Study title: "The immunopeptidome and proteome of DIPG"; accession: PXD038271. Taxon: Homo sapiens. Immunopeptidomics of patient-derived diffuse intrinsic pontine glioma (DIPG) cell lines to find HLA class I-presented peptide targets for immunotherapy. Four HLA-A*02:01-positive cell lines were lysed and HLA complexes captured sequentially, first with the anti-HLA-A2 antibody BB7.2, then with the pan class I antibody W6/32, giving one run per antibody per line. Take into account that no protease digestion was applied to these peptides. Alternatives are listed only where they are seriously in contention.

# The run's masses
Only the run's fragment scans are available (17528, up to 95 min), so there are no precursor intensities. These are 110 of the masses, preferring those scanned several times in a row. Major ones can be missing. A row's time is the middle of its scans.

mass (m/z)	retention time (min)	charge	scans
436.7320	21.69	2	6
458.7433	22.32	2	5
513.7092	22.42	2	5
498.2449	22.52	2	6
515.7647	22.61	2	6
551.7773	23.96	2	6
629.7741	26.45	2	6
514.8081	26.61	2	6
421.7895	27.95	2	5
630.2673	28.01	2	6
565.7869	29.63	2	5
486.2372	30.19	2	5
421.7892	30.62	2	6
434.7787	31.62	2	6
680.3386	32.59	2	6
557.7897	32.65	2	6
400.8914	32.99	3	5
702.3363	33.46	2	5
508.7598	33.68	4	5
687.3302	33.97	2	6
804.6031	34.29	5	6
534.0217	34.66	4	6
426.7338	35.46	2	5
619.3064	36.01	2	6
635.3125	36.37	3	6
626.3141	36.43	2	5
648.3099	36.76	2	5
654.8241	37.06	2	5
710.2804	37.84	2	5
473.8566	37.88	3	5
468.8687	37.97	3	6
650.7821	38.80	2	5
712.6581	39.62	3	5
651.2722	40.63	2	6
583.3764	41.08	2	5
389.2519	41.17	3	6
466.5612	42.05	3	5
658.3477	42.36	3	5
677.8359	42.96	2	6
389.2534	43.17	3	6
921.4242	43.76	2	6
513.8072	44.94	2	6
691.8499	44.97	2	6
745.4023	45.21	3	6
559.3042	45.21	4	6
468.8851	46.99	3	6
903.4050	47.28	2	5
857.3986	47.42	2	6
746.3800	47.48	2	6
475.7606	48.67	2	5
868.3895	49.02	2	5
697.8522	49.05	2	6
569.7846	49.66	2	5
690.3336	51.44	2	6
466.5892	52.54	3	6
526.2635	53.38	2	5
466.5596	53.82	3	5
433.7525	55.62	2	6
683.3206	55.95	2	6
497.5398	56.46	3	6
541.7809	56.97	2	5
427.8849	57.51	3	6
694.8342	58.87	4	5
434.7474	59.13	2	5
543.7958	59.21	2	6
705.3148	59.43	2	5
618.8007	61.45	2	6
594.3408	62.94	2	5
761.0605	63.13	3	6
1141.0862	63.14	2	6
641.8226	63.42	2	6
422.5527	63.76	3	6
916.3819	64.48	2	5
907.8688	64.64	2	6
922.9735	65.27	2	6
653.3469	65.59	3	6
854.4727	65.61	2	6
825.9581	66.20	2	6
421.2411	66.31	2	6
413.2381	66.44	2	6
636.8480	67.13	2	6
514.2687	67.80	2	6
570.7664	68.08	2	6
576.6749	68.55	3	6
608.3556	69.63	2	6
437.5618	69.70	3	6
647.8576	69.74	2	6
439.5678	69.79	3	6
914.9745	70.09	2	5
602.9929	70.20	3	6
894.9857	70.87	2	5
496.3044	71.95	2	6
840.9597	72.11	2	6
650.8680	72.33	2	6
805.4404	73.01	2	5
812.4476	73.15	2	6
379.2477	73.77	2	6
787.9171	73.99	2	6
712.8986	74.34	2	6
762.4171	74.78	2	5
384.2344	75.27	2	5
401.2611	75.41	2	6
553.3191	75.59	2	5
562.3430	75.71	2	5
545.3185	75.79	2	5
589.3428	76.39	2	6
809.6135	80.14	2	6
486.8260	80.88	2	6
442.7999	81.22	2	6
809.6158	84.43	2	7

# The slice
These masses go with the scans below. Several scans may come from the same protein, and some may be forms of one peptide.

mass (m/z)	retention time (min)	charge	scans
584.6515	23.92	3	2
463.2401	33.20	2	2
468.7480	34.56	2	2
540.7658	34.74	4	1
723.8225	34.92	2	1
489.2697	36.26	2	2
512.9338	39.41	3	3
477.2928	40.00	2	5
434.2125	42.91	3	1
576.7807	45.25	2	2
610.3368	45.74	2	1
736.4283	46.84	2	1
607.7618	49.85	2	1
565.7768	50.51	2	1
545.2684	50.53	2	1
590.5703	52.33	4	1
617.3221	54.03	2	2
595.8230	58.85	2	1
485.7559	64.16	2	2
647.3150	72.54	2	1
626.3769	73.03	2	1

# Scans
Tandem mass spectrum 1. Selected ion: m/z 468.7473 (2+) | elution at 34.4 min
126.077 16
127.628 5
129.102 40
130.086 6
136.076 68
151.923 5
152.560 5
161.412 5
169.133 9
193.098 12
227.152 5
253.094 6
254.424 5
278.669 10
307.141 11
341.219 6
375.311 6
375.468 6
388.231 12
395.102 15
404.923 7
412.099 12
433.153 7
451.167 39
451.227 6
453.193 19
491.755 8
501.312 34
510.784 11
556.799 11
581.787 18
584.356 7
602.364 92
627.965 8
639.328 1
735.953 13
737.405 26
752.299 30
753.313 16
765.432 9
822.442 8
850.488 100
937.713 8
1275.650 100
Assigned peaks:
* 388.23 = y3
* 501.31 = y4
* 602.36 = y5
* 765.43 = y6
* 822.44 = y7
* 584.36 = y5-H2O
* 136.08 = imm. Y
Proposed sequence: GGGYTIRNV
Reliability: 0.99
Runners-up: none in contention

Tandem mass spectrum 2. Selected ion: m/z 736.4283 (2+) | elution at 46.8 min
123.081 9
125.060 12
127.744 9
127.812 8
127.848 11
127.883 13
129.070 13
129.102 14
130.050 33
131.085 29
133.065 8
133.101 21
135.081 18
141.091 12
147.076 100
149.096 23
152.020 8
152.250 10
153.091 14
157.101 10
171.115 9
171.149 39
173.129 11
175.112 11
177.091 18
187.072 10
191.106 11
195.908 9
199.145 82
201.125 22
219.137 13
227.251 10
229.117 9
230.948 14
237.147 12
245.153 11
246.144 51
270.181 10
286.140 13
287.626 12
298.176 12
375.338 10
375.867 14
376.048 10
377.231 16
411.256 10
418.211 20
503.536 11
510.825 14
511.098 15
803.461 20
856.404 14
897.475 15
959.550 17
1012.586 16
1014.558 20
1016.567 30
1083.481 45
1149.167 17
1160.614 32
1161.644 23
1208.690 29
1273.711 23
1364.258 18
Assigned peaks:
* 147.08 = y1
* 246.14 = y2
* 803.46 = y8
* 959.55 = y10
* 1016.57 = y11
* 1160.61 = y13
* 1273.71 = y14
* 199.15 = b2
* 1012.59 = b12
* 130.05 = y1-NH3
* 229.12 = y2-NH3
* 1208.69 = b14-H2O
* 171.15 = a2
* 270.18 = internal-VLG
Proposed sequence: VVLGSGGVGKSALTVQ
Reliability: 0.99
Runners-up: none in contention

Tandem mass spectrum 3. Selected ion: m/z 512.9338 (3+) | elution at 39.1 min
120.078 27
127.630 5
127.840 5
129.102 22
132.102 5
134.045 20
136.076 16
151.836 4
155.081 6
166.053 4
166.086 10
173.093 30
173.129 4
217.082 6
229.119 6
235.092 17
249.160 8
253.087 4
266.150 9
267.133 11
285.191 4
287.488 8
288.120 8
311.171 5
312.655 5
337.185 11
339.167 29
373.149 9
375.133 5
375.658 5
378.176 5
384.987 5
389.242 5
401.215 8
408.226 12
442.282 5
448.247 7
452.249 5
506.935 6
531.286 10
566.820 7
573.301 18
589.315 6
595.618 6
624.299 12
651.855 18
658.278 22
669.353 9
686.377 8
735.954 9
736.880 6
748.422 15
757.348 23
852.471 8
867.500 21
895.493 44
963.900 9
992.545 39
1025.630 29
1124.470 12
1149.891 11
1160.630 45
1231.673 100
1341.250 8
Assigned peaks:
* 134.05 = y1
* 235.09 = y2
* 748.42 = b7
* 895.49 = b8
* 448.25 = b8++
* 992.55 = b9
* 1160.63 = b11
* 1231.67 = b12
* 651.86 = b13++
* 217.08 = y2-H2O
* 288.12 = y3-H2O
* 624.30 = y7-H2O
* 589.32 = y11-H2O++
* 867.50 = a8
* 506.94 = parent-H2O+++
* 155.08 = internal-AT-H2O
* 173.09 = internal-AT
* 266.15 = internal-PPA
* 311.17 = internal-PAAA
* 337.19 = internal-PPAA
* 408.23 = internal-PPAAA
* 120.08 = imm. F
Proposed sequence: GGQVLRHFPPAAATD
Reliability: 0.99
Runners-up: none in contention

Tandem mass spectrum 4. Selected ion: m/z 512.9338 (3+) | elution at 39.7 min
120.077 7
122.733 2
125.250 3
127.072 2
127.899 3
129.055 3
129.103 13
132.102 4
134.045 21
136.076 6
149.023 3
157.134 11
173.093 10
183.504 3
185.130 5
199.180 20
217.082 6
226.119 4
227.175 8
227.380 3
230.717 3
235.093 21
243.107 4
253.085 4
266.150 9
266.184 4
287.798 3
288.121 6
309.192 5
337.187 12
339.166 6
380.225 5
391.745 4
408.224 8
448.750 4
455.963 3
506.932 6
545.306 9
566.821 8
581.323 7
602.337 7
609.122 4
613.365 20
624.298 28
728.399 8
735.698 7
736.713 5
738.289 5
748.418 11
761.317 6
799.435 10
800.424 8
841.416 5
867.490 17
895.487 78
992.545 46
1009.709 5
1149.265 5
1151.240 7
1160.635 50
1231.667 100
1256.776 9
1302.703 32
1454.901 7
Same precursor as scan 3. Recurring here: scan 3's b7, b8, b9, b11, b12, y1 and y2.
Assigned peaks:
* 134.05 = y1
* 235.09 = y2
* 243.11 = b3
* 748.42 = b7
* 895.49 = b8
* 992.55 = b9
* 545.31 = b10++
* 1160.64 = b11
* 1231.67 = b12
* 1302.70 = b13
* 217.08 = y2-H2O
* 288.12 = y3-H2O
* 624.30 = y7-H2O
* 867.49 = a8
* 506.93 = parent-H2O+++
* 173.09 = internal-AT
* 266.15 = internal-PPA
* 337.19 = internal-PPAA
* 408.22 = internal-PPAAA
Proposed sequence: GGQVLRHFPPAAATD
Reliability: 0.99
Runners-up: none in contention

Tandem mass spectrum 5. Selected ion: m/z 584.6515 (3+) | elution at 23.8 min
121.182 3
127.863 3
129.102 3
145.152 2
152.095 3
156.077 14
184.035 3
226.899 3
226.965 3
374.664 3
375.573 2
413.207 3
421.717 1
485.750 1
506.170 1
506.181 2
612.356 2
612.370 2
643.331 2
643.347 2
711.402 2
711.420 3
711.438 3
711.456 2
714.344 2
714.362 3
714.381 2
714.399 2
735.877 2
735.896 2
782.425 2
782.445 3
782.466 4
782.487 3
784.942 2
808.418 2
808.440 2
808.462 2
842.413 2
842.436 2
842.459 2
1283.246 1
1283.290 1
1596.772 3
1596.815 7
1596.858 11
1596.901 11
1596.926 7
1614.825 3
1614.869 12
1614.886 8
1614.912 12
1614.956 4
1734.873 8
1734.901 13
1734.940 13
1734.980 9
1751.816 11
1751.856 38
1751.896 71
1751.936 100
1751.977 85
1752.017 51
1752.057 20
Assigned peaks:
* 156.08 = y1
* 612.36 = y5
* 711.42 = y6
* 782.47 = y7
* 643.33 = b6
* 714.38 = b7
* 842.44 = b8
* 421.72 = b8++
* 485.75 = b9++
* 1596.86 = b15
* 413.21 = b8-NH3++
* 1751.94 = parent
Proposed sequence: AGNRMLAQQAVKRTAH
Reliability: 0.90
Runners-up: none in contention

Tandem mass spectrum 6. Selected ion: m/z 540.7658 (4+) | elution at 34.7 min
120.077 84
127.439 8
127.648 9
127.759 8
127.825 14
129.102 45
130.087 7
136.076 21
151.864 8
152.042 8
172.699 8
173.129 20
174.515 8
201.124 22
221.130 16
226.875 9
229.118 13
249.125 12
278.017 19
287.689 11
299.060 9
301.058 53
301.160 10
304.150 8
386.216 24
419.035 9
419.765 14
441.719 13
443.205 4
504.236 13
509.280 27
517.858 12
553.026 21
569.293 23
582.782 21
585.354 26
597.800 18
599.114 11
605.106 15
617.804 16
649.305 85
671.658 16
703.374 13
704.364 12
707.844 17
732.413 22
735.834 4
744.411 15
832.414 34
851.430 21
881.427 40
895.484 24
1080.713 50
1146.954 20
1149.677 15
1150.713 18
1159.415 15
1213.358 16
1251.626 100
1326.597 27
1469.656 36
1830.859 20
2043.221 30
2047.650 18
Assigned peaks:
* 386.22 = y3
* 585.35 = y5
* 732.41 = y6
* 895.48 = y7
* 569.29 = y10++
* 597.80 = y11++
* 1251.63 = y12
* 707.84 = y13++
* 671.66 = y20+++
* 649.31 = b7
* 617.80 = y12-NH3++
* 301.16 = internal-GRS
* 136.08 = imm. Y
Proposed sequence: FGGRSSGPYGGGGQYFAKPRN
Reliability: 0.99
Runners-up: none in contention

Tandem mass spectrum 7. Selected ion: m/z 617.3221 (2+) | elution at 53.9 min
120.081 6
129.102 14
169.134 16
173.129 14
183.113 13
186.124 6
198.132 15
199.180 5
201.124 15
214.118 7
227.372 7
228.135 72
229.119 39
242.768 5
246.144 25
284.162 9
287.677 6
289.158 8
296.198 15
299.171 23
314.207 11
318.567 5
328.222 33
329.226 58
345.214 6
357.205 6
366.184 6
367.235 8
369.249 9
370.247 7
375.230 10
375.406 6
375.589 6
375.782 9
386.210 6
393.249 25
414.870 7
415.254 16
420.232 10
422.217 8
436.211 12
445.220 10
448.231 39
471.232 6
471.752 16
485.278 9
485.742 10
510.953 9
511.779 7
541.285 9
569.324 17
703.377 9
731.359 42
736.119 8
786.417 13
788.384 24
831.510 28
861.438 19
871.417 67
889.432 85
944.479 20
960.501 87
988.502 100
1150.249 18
Assigned peaks:
* 246.14 = y2
* 345.21 = y3
* 786.42 = y7
* 448.23 = b3
* 731.36 = b5
* 366.18 = b5++
* 788.38 = b6
* 889.43 = b7
* 445.22 = b7++
* 988.50 = b8
* 228.14 = y2-H2O
* 229.12 = y2-NH3
* 485.28 = y5-H2O
* 871.42 = b7-H2O
* 436.21 = b7-H2O++
* 485.74 = b8-H2O++
* 420.23 = a3
* 861.44 = a7
* 960.50 = a8
* 173.13 = internal-TV-CO
* 183.11 = internal-TV-H2O
* 201.12 = internal-TV
Proposed sequence: RQYPWGTVQV
Reliability: 0.99
Runners-up: none in contention

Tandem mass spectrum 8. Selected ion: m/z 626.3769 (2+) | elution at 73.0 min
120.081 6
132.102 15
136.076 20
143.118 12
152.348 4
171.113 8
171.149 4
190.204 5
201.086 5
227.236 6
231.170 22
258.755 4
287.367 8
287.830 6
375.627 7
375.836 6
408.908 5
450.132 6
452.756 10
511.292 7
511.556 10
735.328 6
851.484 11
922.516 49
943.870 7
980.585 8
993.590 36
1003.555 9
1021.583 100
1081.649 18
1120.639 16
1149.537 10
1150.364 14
Assigned peaks:
* 132.10 = y1
* 231.17 = y2
* 980.59 = y8
* 1081.65 = y9
* 171.11 = b2
* 851.48 = b7
* 922.52 = b8
* 1021.58 = b9
* 511.29 = b9++
* 1120.64 = b10
* 452.76 = b8-H2O++
* 1003.56 = b9-H2O
* 143.12 = a2
* 993.59 = a9
* 120.08 = imm. F
* 136.08 = imm. Y
Proposed sequence: VATFLRYAVVL
Reliability: 0.95
Runners-up: none in contention

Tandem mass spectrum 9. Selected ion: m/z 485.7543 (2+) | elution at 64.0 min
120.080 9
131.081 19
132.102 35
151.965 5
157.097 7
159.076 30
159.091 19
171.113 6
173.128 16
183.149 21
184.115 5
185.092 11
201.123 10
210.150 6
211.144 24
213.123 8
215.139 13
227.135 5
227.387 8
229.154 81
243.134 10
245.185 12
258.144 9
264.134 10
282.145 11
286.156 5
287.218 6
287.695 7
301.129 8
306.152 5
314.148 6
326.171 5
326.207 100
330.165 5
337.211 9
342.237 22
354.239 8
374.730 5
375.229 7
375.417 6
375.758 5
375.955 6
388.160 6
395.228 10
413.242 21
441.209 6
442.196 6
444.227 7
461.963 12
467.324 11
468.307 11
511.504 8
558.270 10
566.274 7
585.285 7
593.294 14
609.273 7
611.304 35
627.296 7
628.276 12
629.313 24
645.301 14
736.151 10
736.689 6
Assigned peaks:
* 132.10 = y1
* 229.15 = y2
* 326.21 = y3
* 413.24 = y4
* 159.08 = b2
* 258.14 = b3
* 444.23 = b4
* 558.27 = b5
* 645.30 = b6
* 211.14 = y2-H2O
* 395.23 = y4-H2O
* 627.30 = b6-H2O
* 628.28 = b6-NH3
* 131.08 = a2
* 157.10 = internal-SP-CO
* 171.11 = internal-AV
* 185.09 = internal-SP
* 264.13 = internal-SPP-H2O
* 282.15 = internal-SPP
* 286.16 = internal-VW
* 301.13 = internal-WN
* 388.16 = internal-WNS
* 159.09 = imm. W
Proposed sequence: SAVWNSPPL
Reliability: 0.99
Runners-up: none in contention

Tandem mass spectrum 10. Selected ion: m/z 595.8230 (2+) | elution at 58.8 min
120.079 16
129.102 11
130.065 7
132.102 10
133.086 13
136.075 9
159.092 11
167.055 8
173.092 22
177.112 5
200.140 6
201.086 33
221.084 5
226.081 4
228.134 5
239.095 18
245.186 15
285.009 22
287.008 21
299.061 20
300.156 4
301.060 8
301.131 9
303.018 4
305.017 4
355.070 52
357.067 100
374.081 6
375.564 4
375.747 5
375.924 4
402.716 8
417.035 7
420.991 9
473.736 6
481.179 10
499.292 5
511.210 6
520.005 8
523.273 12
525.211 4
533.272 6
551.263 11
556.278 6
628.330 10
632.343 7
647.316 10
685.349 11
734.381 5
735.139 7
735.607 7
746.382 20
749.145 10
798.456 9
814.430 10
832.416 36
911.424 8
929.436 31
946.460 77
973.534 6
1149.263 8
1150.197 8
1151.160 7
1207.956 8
Assigned peaks:
* 132.10 = y1
* 245.19 = y2
* 201.09 = b2
* 300.16 = b3
* 499.29 = b5
* 628.33 = b6
* 685.35 = b7
* 832.42 = b8
* 946.46 = b9
* 473.74 = b9++
* 746.38 = y7-NH3
* 973.53 = y9-NH3
* 929.44 = b9-NH3
* 173.09 = a2
* 120.08 = imm. F
Proposed sequence: AEVKAEGFNLL
Reliability: 0.99
Runners-up: none in contention

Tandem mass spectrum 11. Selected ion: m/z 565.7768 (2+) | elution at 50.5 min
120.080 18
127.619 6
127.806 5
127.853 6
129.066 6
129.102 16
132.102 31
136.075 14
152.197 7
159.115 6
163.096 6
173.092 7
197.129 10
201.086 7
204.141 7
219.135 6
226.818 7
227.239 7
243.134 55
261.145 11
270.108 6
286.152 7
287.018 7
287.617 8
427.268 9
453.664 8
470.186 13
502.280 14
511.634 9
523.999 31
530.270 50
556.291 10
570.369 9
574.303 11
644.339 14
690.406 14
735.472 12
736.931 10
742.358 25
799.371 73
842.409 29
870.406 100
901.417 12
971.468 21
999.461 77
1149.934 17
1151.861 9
Assigned peaks:
* 132.10 = y1
* 261.15 = y2
* 286.15 = b2
* 530.27 = b4
* 742.36 = b6
* 799.37 = b7
* 870.41 = b8
* 999.46 = b9
* 243.13 = y2-H2O
* 502.28 = a4
* 129.07 = internal-GA
* 173.09 = internal-AE-CO
* 201.09 = internal-AE
* 270.11 = internal-PDG
* 470.19 = internal-PDGAE
* 120.08 = imm. F
Proposed sequence: REPFPDGAEL
Reliability: 0.99
Runners-up: none in contention

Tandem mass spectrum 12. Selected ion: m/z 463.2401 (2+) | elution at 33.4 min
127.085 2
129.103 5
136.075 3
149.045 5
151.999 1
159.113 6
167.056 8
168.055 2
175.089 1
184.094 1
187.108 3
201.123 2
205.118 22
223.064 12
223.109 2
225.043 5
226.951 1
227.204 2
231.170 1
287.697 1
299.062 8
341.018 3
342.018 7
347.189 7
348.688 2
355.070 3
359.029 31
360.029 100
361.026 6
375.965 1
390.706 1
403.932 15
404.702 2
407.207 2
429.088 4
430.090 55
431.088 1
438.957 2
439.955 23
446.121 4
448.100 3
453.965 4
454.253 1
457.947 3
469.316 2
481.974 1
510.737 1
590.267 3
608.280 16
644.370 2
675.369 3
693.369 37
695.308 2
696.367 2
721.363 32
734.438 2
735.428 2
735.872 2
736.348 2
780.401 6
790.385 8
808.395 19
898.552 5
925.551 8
Assigned peaks:
* 205.12 = y2
* 407.21 = b3
* 608.28 = b6
* 721.36 = b7
* 808.40 = b8
* 404.70 = b8++
* 187.11 = y2-H2O
* 590.27 = b6-H2O
* 790.39 = b8-H2O
* 223.11 = a2
* 693.37 = a7
* 780.40 = a8
* 136.08 = imm. Y
Proposed sequence: SYRGGSISV
Reliability: 0.98
Runners-up: none in contention

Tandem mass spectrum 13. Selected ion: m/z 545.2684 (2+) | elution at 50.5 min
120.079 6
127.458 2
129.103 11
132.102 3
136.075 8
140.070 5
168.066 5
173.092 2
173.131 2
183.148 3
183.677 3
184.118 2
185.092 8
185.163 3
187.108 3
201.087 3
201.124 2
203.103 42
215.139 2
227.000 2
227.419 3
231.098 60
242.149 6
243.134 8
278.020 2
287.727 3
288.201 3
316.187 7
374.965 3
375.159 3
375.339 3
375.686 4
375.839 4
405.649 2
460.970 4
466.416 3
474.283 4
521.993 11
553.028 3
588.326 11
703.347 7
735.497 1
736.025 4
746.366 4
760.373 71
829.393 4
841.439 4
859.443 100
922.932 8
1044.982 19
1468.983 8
Assigned peaks:
* 132.10 = y1
* 288.20 = y2
* 474.28 = y3
* 588.33 = y4
* 703.35 = y5
* 760.37 = y6
* 859.44 = y7
* 231.10 = b2
* 841.44 = y7-H2O
* 203.10 = a2
Proposed sequence: TEVGDNWRL
Reliability: 0.99
Runners-up: none in contention

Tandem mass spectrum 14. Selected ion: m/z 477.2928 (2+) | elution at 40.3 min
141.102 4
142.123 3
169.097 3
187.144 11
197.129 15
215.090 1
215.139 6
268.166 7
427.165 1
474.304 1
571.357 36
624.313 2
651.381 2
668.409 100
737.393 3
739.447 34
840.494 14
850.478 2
Assigned peaks:
* 474.30 = y4
* 571.36 = y5
* 668.41 = y6
* 739.45 = y7
* 840.49 = y8
* 215.14 = b2
* 651.38 = y6-NH3
* 197.13 = b2-H2O
* 268.17 = b3-H2O
* 187.14 = a2
* 141.10 = internal-AP-CO
* 169.10 = internal-AP
Proposed sequence: ITAPPSRVL
Reliability: 0.99
Runners-up: none in contention

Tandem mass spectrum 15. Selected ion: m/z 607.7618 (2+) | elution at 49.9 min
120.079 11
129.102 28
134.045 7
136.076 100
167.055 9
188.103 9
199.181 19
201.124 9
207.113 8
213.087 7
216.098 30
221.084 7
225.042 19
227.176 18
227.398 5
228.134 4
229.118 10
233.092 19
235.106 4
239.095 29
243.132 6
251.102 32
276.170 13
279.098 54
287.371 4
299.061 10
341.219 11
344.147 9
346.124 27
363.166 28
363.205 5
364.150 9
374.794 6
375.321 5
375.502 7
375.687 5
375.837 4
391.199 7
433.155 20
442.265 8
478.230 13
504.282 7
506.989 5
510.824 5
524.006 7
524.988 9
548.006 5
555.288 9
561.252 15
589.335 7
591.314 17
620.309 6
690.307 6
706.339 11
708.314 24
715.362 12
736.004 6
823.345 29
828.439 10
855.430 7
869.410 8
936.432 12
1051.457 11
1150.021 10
Assigned peaks:
* 134.05 = y1
* 346.12 = y3
* 433.16 = y4
* 561.25 = y5
* 708.31 = y6
* 823.35 = y7
* 936.43 = y8
* 1051.46 = y9
* 279.10 = b2
* 869.41 = b7
* 690.31 = y6-H2O
* 251.10 = a2
* 201.12 = internal-DL-CO
* 213.09 = internal-PD
* 229.12 = internal-DL
* 276.17 = internal-FK
* 344.15 = internal-DLD
* 363.21 = internal-FKS
* 391.20 = internal-DFK
* 478.23 = internal-DFKS
* 504.28 = internal-LDFK
* 120.08 = imm. F
* 136.08 = imm. Y
Proposed sequence: YDLDFKSPDD
Reliability: 0.99
Runners-up: none in contention

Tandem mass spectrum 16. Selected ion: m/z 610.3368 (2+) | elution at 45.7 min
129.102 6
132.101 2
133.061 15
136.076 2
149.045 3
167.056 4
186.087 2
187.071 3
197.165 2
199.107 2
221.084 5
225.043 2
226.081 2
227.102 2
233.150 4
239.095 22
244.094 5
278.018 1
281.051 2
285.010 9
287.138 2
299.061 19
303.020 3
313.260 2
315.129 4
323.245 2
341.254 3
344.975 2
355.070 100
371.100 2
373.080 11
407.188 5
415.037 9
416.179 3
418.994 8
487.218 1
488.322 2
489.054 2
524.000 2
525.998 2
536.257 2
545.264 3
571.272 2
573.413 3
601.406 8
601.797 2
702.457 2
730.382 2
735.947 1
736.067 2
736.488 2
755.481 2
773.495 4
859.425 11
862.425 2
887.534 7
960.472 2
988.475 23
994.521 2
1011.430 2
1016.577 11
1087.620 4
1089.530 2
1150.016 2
Assigned peaks:
* 133.06 = y1
* 341.25 = b3
* 488.32 = b4
* 601.41 = b5
* 702.46 = b6
* 773.50 = b7
* 887.53 = b8
* 1016.58 = b9
* 1087.62 = b10
* 186.09 = y2-H2O
* 187.07 = y2-NH3
* 315.13 = y3-H2O
* 323.25 = b3-H2O
* 755.48 = b7-H2O
* 313.26 = a3
* 573.41 = a5
Proposed sequence: KVIFITANEAN
Reliability: 0.99
Runners-up: none in contention

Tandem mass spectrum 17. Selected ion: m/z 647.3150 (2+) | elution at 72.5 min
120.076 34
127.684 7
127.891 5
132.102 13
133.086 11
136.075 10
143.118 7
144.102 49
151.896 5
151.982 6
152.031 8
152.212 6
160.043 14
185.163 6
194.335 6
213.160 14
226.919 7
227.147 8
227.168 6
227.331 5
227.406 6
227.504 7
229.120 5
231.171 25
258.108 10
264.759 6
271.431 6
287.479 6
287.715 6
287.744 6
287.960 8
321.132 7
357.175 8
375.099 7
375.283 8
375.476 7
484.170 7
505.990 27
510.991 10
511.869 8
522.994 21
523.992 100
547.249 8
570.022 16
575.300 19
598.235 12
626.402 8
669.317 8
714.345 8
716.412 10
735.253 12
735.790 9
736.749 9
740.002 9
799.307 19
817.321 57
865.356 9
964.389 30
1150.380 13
Assigned peaks:
* 132.10 = y1
* 231.17 = y2
* 258.11 = b2
* 357.18 = b3
* 817.32 = b7
* 964.39 = b8
* 213.16 = y2-H2O
* 598.24 = b5-NH3
* 799.31 = b7-H2O
Proposed sequence: QEVEESDFVVL
Reliability: 0.99
Runners-up: none in contention

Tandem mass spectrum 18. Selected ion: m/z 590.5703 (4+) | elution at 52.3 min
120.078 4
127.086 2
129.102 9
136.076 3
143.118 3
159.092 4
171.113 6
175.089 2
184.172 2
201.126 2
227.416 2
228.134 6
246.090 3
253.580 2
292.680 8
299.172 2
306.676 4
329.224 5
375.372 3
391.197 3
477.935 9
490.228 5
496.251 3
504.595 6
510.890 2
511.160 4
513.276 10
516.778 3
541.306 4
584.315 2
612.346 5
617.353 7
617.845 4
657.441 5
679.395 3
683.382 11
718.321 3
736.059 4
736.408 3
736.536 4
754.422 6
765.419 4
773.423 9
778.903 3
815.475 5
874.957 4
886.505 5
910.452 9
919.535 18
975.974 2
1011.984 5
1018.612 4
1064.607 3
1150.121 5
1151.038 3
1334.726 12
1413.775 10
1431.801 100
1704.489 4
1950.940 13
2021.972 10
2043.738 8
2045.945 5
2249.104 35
Assigned peaks:
* 657.44 = y6
* 329.22 = y6++
* 919.54 = y8
* 1018.61 = y9
* 617.35 = y11++
* 1334.73 = y12
* 1431.80 = y13
* 477.94 = y13+++
* 773.42 = y14++
* 513.28 = b5
* 612.35 = b6
* 306.68 = b6++
* 683.38 = b7
* 171.11 = y2-H2O
* 1413.78 = y13-H2O
* 127.09 = b3-H2O++
* 496.25 = b5-NH3
* 910.45 = b9-H2O
* 228.13 = internal-QV
* 246.09 = internal-MN
* 299.17 = internal-QVA
* 120.08 = imm. F
Proposed sequence: AAKNQVAMNPTNTVFDAKRLIG
Reliability: 0.90
Runners-up: none in contention

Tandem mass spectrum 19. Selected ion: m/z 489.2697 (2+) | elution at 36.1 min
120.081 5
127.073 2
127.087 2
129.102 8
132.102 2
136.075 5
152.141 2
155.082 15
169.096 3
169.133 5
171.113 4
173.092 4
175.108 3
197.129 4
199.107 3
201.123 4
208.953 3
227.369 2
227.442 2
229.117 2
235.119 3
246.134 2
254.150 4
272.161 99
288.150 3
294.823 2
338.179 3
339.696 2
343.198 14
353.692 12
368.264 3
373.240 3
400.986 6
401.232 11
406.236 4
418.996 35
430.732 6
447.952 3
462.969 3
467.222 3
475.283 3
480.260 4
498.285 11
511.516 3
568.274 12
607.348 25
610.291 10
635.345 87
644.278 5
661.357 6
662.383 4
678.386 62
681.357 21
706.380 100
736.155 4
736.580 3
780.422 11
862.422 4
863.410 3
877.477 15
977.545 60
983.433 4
Assigned peaks:
* 175.11 = y2
* 272.16 = y3
* 343.20 = y4
* 480.26 = y5
* 288.15 = b2
* 401.23 = b3
* 498.29 = b4
* 635.35 = b5
* 706.38 = b6
* 353.69 = b6++
* 430.73 = b8++
* 254.15 = y3-H2O
* 373.24 = a3
* 607.35 = a5
* 678.39 = a6
* 127.09 = internal-PG-CO
* 155.08 = internal-PG
* 169.10 = internal-AP
* 235.12 = internal-PH
Proposed sequence: RMLPHAPGV
Reliability: 0.99
Runners-up: none in contention

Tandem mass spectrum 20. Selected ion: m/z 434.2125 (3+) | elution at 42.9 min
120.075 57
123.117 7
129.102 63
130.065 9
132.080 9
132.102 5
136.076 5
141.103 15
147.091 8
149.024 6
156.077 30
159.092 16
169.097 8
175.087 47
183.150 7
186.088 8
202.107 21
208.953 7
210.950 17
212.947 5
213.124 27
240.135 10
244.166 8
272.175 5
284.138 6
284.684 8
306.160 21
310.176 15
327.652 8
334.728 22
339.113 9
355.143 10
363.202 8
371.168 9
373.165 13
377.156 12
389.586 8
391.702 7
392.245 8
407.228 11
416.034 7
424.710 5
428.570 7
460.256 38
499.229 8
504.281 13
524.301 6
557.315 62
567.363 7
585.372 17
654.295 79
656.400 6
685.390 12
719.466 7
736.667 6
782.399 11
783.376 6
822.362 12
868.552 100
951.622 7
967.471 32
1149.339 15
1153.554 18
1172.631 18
Assigned peaks:
* 156.08 = y1
* 284.14 = y2
* 371.17 = y3
* 186.09 = y3++
* 654.30 = y5
* 327.65 = y5++
* 782.40 = y6
* 391.70 = y6++
* 967.47 = y8
* 1153.55 = y9
* 373.17 = b3-H2O
* 306.16 = a2
* 499.23 = internal-PWSQ
* 159.09 = imm. W
Proposed sequence: FWGQKPWSQH
Reliability: 0.99
Runners-up: none in contention

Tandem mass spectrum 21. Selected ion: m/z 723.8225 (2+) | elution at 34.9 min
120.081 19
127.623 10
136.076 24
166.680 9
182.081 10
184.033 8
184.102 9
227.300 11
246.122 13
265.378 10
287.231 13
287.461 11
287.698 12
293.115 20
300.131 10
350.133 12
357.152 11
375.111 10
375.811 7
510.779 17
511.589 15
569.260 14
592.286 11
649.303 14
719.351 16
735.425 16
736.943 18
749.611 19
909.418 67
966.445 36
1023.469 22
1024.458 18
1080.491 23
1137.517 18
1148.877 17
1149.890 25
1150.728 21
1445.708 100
Assigned peaks:
* 182.08 = y1
* 592.29 = b6
* 649.30 = b7
* 909.42 = b9
* 966.45 = b10
* 1023.47 = b11
* 1080.49 = b12
* 1137.52 = b13
* 569.26 = b13++
* 293.12 = y2-NH3
* 350.13 = y3-NH3
* 300.13 = internal-GGGQ
* 120.08 = imm. F
* 136.08 = imm. Y
Proposed sequence: FGGRSSGPYGGGGQY
Reliability: 0.99
Runners-up: none in contention

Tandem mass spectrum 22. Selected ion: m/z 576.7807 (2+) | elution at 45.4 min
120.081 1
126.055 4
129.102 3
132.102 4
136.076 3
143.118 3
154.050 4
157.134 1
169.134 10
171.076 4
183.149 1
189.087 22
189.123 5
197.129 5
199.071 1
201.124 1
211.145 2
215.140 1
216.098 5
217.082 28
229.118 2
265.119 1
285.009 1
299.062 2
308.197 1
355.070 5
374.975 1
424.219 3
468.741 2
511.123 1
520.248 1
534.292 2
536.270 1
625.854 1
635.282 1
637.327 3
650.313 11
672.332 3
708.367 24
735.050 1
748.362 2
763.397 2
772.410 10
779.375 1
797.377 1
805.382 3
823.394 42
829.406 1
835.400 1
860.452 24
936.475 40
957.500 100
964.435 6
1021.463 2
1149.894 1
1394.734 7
Assigned peaks:
* 132.10 = y1
* 189.12 = y2
* 637.33 = y5
* 708.37 = y6
* 823.39 = y7
* 936.48 = y8
* 468.74 = y8++
* 217.08 = b2
* 672.33 = b6
* 835.40 = b7
* 964.44 = b8
* 1021.46 = b9
* 805.38 = y7-H2O
* 199.07 = b2-H2O
* 189.09 = a2
* 201.12 = internal-ID-CO
* 229.12 = internal-ID
* 520.25 = internal-ARYE
* 136.08 = imm. Y
Proposed sequence: SEIDARYEGL
Reliability: 0.99
Runners-up: none in contention

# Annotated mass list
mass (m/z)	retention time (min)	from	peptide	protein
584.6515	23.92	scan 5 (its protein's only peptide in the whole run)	AGNRMLAQQAVKRTAH	RPN2 (rests on one peptide)
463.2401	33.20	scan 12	SYRGGSISV	NOLC1
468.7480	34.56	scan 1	GGGYTIRNV	HDAC1 (or a close relative)
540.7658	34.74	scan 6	FGGRSSGPYGGGGQYFAKPRN	HNRNPA1
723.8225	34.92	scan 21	FGGRSSGPYGGGGQY	HNRNPA1 (or a close relative)
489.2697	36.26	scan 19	RMLPHAPGV	HDAC1 (or a close relative)
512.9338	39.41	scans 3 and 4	GGQVLRHFPPAAATD	A2M of Bos taurus, a contaminant
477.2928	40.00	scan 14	ITAPPSRVL	SCD
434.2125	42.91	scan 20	FWGQKPWSQH	HNRNPU
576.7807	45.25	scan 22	SEIDARYEGL	MAB21L2
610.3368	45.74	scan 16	KVIFITANEAN	A2M of Bos taurus, a contaminant
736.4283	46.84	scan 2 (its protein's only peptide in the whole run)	VVLGSGGVGKSALTVQ	RAP1A (or a close relative) (rests on one peptide)
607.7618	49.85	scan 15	YDLDFKSPDD	ENO1 (or a close relative)
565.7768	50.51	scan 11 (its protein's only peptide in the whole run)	REPFPDGAEL	TRIM65 (rests on one peptide)
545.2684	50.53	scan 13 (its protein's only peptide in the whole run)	TEVGDNWRL	HOOK3 (rests on one peptide)
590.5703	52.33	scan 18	AAKNQVAMNPTNTVFDAKRLIG	HSPA8
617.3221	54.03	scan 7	RQYPWGTVQV	SEPTIN6
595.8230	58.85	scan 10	AEVKAEGFNLL	MAB21L2 (or a close relative)
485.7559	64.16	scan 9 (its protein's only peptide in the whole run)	SAVWNSPPL	INCENP (rests on one peptide)
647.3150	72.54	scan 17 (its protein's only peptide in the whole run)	QEVEESDFVVL	OBSL1 (rests on one peptide)
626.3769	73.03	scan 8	VATFLRYAVVL	SCD

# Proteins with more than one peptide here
- Scans 1 and 19: 2 peptides of Histone deacetylase 1 (HDAC1, Q13547). These scans cover residues 300-308 and 371-379 of its 482 residues. Each could also come from a close relative.
- Scans 3, 4 and 16: 2 peptides of Alpha-2-macroglobulin (A2M, Q7SIH1, Bos taurus), a common contaminant. These scans cover residues 382-392 and 935-949 of its 1510 residues.
- Scans 6 and 21: 2 peptides of Heterogeneous nuclear ribonucleoprotein A1 (HNRNPA1, P09651). These scans cover residues 333-353 of its 372 residues. 1 of the peptides could also come from a close relative.
- Scans 8 and 14: 2 peptides of Stearoyl-CoA desaturase (SCD, O00767). These scans cover residues 20-28 and 248-258 of its 359 residues.
- Scans 10 and 22: 2 peptides of Protein mab-21-like 2 (MAB21L2, Q9Y586). These scans cover residues 57-66 and 201-211 of its 359 residues. 1 of the peptides could also come from a close relative.